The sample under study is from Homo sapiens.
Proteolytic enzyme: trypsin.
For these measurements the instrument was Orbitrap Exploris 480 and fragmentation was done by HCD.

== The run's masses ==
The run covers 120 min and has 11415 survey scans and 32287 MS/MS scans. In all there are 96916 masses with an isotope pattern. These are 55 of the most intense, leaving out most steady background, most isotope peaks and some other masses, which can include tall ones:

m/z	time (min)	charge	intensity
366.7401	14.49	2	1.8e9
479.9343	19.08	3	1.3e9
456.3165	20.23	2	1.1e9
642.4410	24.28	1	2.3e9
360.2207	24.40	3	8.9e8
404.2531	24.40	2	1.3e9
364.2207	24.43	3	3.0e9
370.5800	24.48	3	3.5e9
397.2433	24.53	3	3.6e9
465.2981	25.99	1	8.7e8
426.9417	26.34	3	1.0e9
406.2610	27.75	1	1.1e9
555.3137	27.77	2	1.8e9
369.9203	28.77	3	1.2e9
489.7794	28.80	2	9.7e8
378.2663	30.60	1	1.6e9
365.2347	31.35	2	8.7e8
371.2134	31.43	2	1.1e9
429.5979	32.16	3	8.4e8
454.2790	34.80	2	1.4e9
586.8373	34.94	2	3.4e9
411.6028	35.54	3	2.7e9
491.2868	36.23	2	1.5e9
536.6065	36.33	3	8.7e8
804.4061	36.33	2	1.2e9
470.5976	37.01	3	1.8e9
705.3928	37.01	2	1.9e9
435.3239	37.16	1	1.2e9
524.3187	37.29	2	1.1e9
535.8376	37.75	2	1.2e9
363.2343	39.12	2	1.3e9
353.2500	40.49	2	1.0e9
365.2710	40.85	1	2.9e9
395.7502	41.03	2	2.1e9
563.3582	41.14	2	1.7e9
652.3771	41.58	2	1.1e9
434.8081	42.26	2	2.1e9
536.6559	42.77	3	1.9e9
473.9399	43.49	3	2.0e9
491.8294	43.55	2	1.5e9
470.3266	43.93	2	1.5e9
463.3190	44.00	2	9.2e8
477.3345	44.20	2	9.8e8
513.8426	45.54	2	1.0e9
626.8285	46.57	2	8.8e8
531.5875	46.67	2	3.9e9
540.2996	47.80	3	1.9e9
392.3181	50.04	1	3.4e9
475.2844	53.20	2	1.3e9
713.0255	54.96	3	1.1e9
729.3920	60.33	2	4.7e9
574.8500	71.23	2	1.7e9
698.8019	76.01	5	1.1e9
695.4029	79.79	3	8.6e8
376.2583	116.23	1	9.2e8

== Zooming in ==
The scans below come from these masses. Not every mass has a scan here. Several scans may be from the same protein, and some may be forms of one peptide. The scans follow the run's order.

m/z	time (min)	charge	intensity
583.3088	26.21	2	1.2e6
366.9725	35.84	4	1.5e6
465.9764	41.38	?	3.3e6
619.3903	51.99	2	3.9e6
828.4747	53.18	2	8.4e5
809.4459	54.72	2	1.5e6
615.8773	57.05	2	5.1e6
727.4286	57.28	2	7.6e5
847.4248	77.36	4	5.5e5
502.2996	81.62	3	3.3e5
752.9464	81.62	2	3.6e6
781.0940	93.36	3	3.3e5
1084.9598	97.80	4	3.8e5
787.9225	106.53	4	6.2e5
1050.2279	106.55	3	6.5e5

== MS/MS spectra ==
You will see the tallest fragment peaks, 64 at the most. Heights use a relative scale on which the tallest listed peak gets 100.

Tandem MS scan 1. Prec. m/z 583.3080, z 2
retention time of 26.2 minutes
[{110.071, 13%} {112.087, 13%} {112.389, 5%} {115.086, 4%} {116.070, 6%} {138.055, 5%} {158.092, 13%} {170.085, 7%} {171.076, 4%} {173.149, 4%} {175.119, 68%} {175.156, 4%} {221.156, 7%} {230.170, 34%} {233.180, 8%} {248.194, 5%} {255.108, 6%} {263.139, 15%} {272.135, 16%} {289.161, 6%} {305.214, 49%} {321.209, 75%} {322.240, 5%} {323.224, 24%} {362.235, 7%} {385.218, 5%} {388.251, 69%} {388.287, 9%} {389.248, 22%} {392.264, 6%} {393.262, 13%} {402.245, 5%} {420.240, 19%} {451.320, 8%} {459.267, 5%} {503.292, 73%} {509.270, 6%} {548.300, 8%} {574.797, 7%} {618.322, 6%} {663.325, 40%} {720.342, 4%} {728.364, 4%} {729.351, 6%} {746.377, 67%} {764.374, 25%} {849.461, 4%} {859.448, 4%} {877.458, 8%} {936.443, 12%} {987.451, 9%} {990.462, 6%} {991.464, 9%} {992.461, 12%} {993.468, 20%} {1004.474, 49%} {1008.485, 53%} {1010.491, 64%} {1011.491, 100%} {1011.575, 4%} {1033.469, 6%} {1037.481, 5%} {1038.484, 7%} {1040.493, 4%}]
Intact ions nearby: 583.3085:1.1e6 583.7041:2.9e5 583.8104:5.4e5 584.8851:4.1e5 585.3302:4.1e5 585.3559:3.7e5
Assigned peaks: 112.087 is imm(R-NH3); 158.092 is y1-NH3; 175.119 is y1; 272.135 is y2-NH3; 289.161 is y2; 305.214 is whole tag; 385.218 is y3-NH3; 402.245 is y3; 420.240 is b1; 503.292 is y4; 548.300 is b2; 574.797 is precursor-NH3++; 618.322 is y5; 663.325 is b3; 728.364 is y6-H2O; 729.351 is y6-NH3; 746.377 is y6; 764.374 is b4; 849.461 is a5; 859.448 is b5-H2O; 877.458 is b5
Hits:
  (+304.21)-DQDTINR, probability 99%
Source protein: Collagen alpha-2(VI) chain (COL6A2, P12110)

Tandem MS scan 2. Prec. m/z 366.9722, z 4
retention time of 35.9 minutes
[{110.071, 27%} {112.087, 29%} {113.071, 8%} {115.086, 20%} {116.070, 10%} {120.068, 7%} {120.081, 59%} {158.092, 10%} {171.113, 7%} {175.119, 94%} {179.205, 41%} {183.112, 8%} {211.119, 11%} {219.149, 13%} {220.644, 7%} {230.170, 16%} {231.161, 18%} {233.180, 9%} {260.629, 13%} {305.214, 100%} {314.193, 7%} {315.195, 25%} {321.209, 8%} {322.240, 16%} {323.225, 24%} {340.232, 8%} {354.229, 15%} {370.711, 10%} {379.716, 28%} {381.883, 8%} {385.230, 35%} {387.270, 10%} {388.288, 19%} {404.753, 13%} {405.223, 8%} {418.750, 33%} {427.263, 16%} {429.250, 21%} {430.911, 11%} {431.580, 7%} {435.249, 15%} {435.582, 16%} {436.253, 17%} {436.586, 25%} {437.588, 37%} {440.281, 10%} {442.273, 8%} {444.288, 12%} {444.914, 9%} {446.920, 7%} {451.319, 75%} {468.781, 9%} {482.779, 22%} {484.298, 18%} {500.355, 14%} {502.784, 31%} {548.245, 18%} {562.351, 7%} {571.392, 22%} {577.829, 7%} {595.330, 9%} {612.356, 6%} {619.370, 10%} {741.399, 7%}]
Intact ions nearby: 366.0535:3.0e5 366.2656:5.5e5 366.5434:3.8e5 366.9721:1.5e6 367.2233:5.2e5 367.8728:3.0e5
Assigned peaks: 112.087 is imm(R-NH3); 120.081 is imm(F); 158.092 is y1-NH3; 175.119 is y1; 231.161 is b1++; 305.214 is whole tag; 314.193 is y2-NH3; 315.195 is y5++; 354.229 is b3++; 370.711 is y6-H2O++; 379.716 is y6++; 385.230 is y3-NH3; 418.750 is b4++; 429.250 is y7++; 482.779 is b5++; 484.298 is y4-NH3; 502.784 is y8++; 612.356 is y5-NH3; 741.399 is y6-NH3
Hits:
  (+304.21)-RFVEQVARR, probability 99%
Source protein: Collagen alpha-2(VI) chain (COL6A2, P12110)

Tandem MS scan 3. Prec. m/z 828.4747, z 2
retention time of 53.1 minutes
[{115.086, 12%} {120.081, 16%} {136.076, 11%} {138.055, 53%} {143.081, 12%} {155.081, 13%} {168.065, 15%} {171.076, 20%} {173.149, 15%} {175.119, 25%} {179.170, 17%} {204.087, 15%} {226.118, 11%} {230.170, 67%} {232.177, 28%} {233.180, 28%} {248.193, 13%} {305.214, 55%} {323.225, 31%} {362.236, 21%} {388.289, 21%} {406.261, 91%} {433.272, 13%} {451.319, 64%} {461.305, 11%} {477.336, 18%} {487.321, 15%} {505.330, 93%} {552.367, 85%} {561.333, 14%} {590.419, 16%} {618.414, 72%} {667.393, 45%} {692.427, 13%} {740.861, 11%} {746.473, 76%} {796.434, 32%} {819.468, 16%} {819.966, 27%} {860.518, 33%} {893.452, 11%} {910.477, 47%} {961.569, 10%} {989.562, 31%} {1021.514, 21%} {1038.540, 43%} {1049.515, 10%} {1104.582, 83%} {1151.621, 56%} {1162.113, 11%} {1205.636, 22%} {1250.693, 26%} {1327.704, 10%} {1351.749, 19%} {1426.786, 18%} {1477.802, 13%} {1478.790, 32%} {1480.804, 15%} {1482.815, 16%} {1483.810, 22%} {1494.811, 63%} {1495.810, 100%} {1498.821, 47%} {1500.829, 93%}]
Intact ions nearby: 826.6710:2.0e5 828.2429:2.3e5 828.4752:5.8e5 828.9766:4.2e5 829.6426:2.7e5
Assigned peaks: 305.214 is whole tag; 406.261 is b1; 451.319 is y1; 477.336 is a2; 487.321 is b2-H2O; 505.330 is b2; 552.367 is y2; 590.419 is a3; 618.414 is b3; 667.393 is y3; 746.473 is b4; 796.434 is y4; 819.468 is precursor-H2O++; 819.966 is precursor-NH3++; 860.518 is b5; 893.452 is y5-NH3; 910.477 is y5; 961.569 is a6; 989.562 is b6; 1021.514 is y6-NH3; 1038.540 is y6; 1104.582 is b7; 1151.621 is y7; 1205.636 is b8; 1250.693 is y8
Hits:
  (+304.21)-TVLQNEDTK(+304.21), probability 99%
Source protein: Ceruloplasmin (CP, P00450)

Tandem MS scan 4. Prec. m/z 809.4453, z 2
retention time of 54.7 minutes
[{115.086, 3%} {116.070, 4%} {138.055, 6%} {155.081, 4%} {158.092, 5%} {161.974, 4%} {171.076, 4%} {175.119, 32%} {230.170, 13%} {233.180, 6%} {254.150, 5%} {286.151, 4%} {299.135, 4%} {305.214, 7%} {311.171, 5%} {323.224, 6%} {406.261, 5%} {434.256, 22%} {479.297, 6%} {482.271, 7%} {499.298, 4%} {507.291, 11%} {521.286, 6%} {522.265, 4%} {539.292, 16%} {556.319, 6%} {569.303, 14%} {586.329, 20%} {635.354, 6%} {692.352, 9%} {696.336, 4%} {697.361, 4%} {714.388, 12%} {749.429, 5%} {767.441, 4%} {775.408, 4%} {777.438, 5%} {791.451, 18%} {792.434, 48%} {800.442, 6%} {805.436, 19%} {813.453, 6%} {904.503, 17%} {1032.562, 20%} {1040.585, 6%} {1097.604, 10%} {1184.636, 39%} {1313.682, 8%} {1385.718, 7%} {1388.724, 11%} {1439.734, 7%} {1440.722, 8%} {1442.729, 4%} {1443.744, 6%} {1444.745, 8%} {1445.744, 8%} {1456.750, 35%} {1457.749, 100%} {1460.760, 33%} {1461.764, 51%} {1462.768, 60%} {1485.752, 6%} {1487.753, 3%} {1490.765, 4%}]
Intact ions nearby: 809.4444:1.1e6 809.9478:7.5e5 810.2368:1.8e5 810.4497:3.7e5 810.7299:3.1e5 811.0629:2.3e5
Assigned peaks: 158.092 is y1-NH3; 175.119 is y1; 299.135 is internal PGGS; 305.214 is whole tag; 406.261 is a1; 434.256 is b1; 521.286 is b2; 569.303 is y6-NH3; 586.329 is y6; 692.352 is b5; 697.361 is y7-NH3; 714.388 is y7; 777.438 is a6; 800.442 is precursor-H2O++; 805.436 is b6; 813.453 is y8; 904.503 is b7; 1032.562 is b8; 1040.585 is y11; 1097.604 is y12; 1184.636 is y13
Hits:
  (+304.21)-ESGGGLVQPGGSLR, probability 99%
Source protein: Immunoglobulin heavy variable 3-7 (IGHV3-7, P01780) (or a close relative)

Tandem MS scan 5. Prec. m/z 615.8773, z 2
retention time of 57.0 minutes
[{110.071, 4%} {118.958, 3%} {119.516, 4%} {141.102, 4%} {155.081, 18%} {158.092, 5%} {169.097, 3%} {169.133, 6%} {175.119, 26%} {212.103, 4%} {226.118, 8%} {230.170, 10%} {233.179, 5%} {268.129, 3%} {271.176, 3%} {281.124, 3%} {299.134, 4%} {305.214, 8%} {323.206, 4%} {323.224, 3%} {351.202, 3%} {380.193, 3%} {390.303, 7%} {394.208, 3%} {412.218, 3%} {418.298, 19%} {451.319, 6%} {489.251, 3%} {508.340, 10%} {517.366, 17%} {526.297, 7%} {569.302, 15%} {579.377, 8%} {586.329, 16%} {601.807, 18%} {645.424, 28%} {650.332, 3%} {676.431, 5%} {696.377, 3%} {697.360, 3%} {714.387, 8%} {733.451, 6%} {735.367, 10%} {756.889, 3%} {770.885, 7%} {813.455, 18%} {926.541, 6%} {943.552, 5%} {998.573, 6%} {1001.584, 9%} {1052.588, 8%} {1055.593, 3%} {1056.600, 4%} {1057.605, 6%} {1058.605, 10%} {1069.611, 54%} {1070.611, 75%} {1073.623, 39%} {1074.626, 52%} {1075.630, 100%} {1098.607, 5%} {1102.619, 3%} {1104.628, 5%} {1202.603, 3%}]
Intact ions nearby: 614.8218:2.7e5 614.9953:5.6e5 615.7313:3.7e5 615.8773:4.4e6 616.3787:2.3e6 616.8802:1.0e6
Relative to scan 4, this peptide measures about 387.14 Da lighter. Recurring here: scan 4's y1, y6, y7 and y8. Moved by the same mass: scan 4's b6 to 418.298 (b1 here), b7 to 517.366 (b2 here), b8 to 645.424 (b3 here).
Assigned peaks: 158.092 is y1-NH3; 175.119 is y1; 212.103 is internal PGG; 271.176 is y2-NH3; 299.134 is internal PGGS; 305.214 is whole tag; 390.303 is a1; 412.218 is internal PGGSL; 418.298 is b1; 517.366 is b2; 569.302 is y6-NH3; 586.329 is y6; 645.424 is b3; 696.377 is y7-H2O; 697.360 is y7-NH3; 714.387 is y7; 813.455 is y8; 943.552 is b7
Hits:
  (+304.21)-LVQPGGSLR, probability 99%
Source protein: Immunoglobulin heavy variable 3-7 (IGHV3-7, P01780) (or a close relative)

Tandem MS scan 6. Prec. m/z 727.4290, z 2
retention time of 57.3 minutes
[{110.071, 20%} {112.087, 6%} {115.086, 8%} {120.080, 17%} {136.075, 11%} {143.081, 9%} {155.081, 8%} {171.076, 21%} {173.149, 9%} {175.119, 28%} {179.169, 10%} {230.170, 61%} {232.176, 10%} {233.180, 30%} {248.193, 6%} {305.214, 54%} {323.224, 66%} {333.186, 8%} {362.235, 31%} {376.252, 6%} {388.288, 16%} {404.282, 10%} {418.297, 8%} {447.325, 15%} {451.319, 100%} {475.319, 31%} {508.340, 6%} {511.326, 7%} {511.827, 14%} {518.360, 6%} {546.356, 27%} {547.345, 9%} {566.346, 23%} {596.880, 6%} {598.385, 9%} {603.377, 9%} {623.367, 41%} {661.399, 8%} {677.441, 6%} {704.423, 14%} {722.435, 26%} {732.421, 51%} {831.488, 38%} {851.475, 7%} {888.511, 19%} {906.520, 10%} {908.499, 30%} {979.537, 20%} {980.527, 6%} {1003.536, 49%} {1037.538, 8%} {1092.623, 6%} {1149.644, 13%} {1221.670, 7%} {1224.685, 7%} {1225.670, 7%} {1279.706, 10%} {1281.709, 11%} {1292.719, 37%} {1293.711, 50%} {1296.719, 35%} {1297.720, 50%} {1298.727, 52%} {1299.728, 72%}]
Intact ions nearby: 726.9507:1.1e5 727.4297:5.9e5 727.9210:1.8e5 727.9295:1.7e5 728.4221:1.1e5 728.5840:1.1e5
Assigned peaks: 305.214 is whole tag; 362.235 is b1; 447.325 is a2; 451.319 is y1; 475.319 is b2; 518.360 is a3; 546.356 is b3; 566.346 is y2; 603.377 is b4; 623.367 is y3; 704.423 is y4-H2O; 722.435 is y4; 732.421 is b5; 831.488 is b6; 851.475 is y5; 888.511 is b7; 908.499 is y6; 979.537 is y7; 1003.536 is b8; 1092.623 is y8
Hits:
  (+304.21)-GLAGEVGN(+0.98)K(+304.21), probability 99%
Source protein: Collagen alpha-2(VI) chain (COL6A2, P12110)

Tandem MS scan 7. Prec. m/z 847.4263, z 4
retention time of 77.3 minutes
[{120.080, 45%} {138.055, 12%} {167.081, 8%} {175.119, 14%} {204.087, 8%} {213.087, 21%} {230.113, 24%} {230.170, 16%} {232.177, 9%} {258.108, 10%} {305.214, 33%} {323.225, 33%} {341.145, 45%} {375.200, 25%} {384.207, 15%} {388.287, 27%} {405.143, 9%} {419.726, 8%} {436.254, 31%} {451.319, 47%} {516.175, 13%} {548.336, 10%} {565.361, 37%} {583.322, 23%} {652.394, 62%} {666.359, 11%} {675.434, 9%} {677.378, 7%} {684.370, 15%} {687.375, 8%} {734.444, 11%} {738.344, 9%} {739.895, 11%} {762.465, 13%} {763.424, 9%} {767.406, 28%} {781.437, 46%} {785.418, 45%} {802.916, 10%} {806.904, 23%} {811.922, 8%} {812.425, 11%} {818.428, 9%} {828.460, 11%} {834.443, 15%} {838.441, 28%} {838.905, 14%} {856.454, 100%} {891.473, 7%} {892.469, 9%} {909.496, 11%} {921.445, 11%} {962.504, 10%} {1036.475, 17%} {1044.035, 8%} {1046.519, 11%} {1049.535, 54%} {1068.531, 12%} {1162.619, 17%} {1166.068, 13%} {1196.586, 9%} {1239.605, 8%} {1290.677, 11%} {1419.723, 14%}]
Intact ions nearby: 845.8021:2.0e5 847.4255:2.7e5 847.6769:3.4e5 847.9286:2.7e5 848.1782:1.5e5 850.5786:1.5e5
Assigned peaks: 120.080 is imm(F); 213.087 is internal PD; 230.113 is internal QE-CO; 258.108 is internal QE; 305.214 is whole tag; 341.145 is internal PDQ; 436.254 is b1; 451.319 is y1; 548.336 is y2-NH3; 565.361 is y2; 583.322 is b2; 652.394 is y3; 666.359 is b3-H2O; 677.378 is internal DK(+304.21)E; 684.370 is b3; 763.424 is y4-H2O; 767.406 is b4-H2O; 781.437 is y4; 785.418 is b4; 828.460 is a5; 838.441 is b5-H2O; 856.454 is b5; 892.469 is y5-NH3; 909.496 is y5; 1044.035 is b13++; 1046.519 is y12++; 1068.531 is b7; 1166.068 is b15++; 1196.586 is b8; 1239.605 is b16++
Hits:
  (+304.21)-MFTTAPDQVDK(+304.21)EDEDFQESNK(+304.21), probability 99%
Source protein: Ceruloplasmin (CP, P00450)

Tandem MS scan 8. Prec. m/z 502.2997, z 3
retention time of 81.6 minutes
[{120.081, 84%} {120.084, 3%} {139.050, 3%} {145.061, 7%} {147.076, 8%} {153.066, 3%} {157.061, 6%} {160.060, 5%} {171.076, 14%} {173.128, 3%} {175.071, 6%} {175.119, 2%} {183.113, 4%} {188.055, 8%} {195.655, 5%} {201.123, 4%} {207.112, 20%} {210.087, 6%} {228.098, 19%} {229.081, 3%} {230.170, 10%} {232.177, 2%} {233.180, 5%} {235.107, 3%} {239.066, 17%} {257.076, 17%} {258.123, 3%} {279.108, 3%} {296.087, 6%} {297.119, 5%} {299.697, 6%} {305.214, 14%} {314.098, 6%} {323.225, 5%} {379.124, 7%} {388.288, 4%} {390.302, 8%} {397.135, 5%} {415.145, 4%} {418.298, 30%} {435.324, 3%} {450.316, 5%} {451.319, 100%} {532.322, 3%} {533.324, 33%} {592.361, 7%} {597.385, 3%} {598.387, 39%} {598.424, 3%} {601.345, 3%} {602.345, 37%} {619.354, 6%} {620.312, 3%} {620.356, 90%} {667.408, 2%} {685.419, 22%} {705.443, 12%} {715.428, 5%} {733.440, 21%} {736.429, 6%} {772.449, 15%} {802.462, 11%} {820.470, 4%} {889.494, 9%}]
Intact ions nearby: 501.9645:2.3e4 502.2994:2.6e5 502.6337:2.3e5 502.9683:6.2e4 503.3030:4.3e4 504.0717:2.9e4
Assigned peaks: 120.081 is imm(F); 147.076 is internal SS-CO; 157.061 is internal SS-H2O; 173.128 is internal SL-CO; 175.071 is internal SS; 183.113 is internal SL-H2O; 201.123 is internal SL; 207.112 is internal SF-CO; 235.107 is internal SF; 299.697 is y2++; 305.214 is whole tag; 390.302 is a1; 418.298 is b1; 451.319 is y1; 533.324 is b2; 592.361 is a3; 598.387 is y2; 602.345 is b3-H2O; 620.356 is b3; 667.408 is y3-H2O; 685.419 is y3; 705.443 is a4; 715.428 is b4-H2O; 733.440 is b4; 772.449 is y4; 802.462 is b5-H2O; 820.470 is b5; 889.494 is b6-H2O
Hits:
  (+304.21)-IDSLSSFK(+304.21), probability 99%
Source protein: Collagen alpha-2(VI) chain (COL6A2, P12110)

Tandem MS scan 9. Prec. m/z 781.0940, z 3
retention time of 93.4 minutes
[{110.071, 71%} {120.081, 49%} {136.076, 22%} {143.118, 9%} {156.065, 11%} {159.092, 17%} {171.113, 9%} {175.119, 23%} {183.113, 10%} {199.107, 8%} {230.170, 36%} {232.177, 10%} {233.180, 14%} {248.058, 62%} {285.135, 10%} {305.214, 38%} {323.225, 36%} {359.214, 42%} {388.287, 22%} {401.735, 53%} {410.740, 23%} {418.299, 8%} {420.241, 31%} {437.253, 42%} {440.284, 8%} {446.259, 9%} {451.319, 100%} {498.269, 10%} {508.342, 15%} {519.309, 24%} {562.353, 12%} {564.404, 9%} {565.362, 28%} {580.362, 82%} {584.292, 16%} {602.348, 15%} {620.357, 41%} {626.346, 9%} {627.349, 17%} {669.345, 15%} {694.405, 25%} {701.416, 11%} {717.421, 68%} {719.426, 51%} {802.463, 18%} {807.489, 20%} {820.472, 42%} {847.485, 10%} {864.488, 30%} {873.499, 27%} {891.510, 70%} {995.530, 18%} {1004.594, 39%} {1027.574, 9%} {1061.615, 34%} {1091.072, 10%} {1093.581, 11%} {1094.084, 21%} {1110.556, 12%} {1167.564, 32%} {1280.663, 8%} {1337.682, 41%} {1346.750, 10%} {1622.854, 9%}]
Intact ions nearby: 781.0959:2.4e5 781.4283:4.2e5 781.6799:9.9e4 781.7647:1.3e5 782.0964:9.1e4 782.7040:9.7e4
Assigned peaks: 110.071 is imm(H); 120.081 is imm(F); 143.118 is internal IG-CO; 171.113 is internal IG; 285.135 is internal FH; 305.214 is whole tag; 359.214 is y3++; 420.241 is b1; 451.319 is y1; 498.269 is y5++; 519.309 is b2; 562.353 is y2-H2O; 580.362 is y2; 584.292 is y7++; 602.348 is b3-H2O; 620.357 is b3; 669.345 is y9++; 701.416 is b4-H2O; 717.421 is y3; 719.426 is b4; 802.463 is b5-H2O; 820.472 is b5; 864.488 is y4; 873.499 is b6-H2O; 891.510 is b6; 995.530 is y5; 1004.594 is b7; 1061.615 is b8; 1110.556 is y6; 1280.663 is y8; 1337.682 is y9; 1346.750 is b11; 1622.854 is y12
Hits:
  (+304.21)-DVTVTAIGIGDMFHEK(+304.21), probability 99%
Source protein: Collagen alpha-2(VI) chain (COL6A2, P12110)

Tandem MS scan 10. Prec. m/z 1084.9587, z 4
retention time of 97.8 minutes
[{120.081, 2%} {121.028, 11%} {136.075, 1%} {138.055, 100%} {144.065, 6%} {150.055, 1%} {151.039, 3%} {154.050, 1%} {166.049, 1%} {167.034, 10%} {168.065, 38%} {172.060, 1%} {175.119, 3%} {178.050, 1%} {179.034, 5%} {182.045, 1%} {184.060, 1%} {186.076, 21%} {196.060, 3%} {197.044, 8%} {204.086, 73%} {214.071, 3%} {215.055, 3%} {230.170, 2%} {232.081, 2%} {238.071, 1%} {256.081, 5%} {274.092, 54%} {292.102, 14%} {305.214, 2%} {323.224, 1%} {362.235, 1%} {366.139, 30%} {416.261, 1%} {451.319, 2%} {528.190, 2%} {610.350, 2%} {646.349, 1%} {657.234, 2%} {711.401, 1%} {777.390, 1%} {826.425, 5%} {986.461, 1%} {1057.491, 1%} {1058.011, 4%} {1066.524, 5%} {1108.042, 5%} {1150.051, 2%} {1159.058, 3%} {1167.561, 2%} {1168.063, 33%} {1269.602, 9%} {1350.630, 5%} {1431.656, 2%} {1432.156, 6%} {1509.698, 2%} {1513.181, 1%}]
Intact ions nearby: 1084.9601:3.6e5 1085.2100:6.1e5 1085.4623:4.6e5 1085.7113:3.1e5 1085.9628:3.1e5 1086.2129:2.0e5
Assigned peaks: 120.081 is imm(F); 138.055 is HexNAc fragment; 144.065 is HexNAc fragment; 168.065 is HexNAc-2H2O; 175.119 is y1; 186.076 is HexNAc-H2O; 204.086 is HexNAc; 274.092 is NeuAc-H2O; 292.102 is NeuAc; 305.214 is whole tag; 362.235 is b1; 366.139 is HexHexNAc; 416.261 is y3; 528.190 is Hex2HexNAc; 610.350 is b3; 646.349 is y5; 657.234 is HexHexNAcNeuAc; 711.401 is b4; 777.390 is y6; 826.425 is b5; 986.461 is b6; 1057.491 is b7; 1066.524 is Y0++; 1168.063 is Y1++; 1269.602 is Y2++; 1350.630 is Y3++; 1431.656 is Y4++; 1432.156 is Y4++ 13C
Hits:
  (+304.21)-GTFTDC(+57.02)ALAN(+2204.77)MTEQIR, probability 90%
Source protein: Collagen alpha-2(VI) chain (COL6A2, P12110)

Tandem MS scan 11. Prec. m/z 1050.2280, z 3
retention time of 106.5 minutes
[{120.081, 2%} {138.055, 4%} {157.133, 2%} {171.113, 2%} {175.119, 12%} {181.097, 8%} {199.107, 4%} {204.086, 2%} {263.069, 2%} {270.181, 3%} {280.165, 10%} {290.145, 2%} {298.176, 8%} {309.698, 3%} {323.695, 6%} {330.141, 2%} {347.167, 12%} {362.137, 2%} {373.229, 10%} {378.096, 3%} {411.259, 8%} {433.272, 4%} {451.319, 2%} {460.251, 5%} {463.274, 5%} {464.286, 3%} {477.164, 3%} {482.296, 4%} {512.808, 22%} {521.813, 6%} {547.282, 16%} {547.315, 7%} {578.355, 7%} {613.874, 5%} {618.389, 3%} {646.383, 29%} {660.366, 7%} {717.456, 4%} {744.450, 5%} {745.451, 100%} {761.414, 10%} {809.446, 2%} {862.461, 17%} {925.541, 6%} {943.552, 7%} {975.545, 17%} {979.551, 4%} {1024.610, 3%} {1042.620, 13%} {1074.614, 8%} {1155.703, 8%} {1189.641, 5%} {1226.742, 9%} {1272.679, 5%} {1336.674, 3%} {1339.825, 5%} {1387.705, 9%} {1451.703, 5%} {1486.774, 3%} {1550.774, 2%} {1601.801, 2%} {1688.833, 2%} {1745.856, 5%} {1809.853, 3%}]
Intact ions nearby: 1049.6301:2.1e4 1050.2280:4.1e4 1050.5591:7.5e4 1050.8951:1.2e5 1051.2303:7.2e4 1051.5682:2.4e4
Assigned peaks: 171.113 is internal LG; 175.119 is y1; 181.097 is internal PT-H2O; 199.107 is internal PT; 263.069 is internal DM(+15.99); 280.165 is internal VPT-H2O; 290.145 is y2; 298.176 is internal VPT; 330.141 is y3-NH3; 347.167 is y3; 362.137 is internal VDM(+15.99); 378.096 is internal DM(+15.99)D; 411.259 is internal PTVL; 433.272 is b1; 460.251 is y4; 477.164 is internal DVDM(+15.99); 482.296 is internal PTVLA; 547.282 is y5; 547.315 is b2; 618.389 is a3; 646.383 is b3; 660.366 is y6; 717.456 is a4; 745.451 is b4; 761.414 is y7; 862.461 is y8; 925.541 is b6-H2O; 943.552 is b6; 975.545 is y9; 1024.610 is b7-H2O; 1042.620 is b7; 1074.614 is y10; 1155.703 is b8; 1189.641 is y11; 1226.742 is b9; 1272.679 is y12-CH4SO; 1336.674 is y12; 1339.825 is b10; 1387.705 is y13-CH4SO; 1451.703 is y13; 1486.774 is y14-CH4SO; 1550.774 is y14; 1601.801 is y15-CH4SO; 1688.833 is y16-CH4SO; 1745.856 is y17-CH4SO; 1809.853 is y17
Hits:
  (+304.21)-QNVVPTVLALGSDVDM(+15.99)DVLTTLSLGDR, probability 99%
Source protein: Collagen alpha-2(VI) chain (COL6A2, P12110)

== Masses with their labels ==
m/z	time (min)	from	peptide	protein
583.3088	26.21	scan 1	(+304.21)-DQDTINR	COL6A2
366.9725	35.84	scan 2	(+304.21)-RFVEQVARR	COL6A2
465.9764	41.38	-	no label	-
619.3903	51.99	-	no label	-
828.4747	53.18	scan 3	(+304.21)-TVLQNEDTK(+304.21)	CP
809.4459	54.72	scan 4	(+304.21)-ESGGGLVQPGGSLR	IGHV3-7 (or a close relative)
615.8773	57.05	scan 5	(+304.21)-LVQPGGSLR	IGHV3-7 (or a close relative)
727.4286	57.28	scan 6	(+304.21)-GLAGEVGN(+0.98)K(+304.21)	COL6A2
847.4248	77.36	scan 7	(+304.21)-MFTTAPDQVDK(+304.21)EDEDFQESNK(+304.21)	CP
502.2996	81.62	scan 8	(+304.21)-IDSLSSFK(+304.21)	COL6A2
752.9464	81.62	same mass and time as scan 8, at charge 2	(+304.21)-IDSLSSFK(+304.21)	COL6A2
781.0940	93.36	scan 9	(+304.21)-DVTVTAIGIGDMFHEK(+304.21)	COL6A2
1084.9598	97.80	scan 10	(+304.21)-GTFTDC(+57.02)ALAN(+2204.77)MTEQIR	COL6A2
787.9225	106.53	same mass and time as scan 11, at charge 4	(+304.21)-QNVVPTVLALGSDVDM(+15.99)DVLTTLSLGDR	COL6A2
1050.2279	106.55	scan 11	(+304.21)-QNVVPTVLALGSDVDM(+15.99)DVLTTLSLGDR	COL6A2

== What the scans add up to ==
- Scans 1, 2, 6, 8, 9, 10 and 11: 7 peptides of Collagen alpha-2(VI) chain (COL6A2, P12110). These scans cover residues 131-146, 227-233, 454-462, 681-688, 751-766, 854-862 and 967-993 of its 1019 residues.
- Scans 3 and 7: 2 peptides of Ceruloplasmin (CP, P00450). These scans cover residues 599-619 and 1055-1063 of its 1065 residues.
- Scans 4 and 5: 2 peptides of Immunoglobulin heavy variable 3-7 (IGHV3-7, P01780). These scans cover residues 25-38 of its 117 residues. Each could also come from a close relative.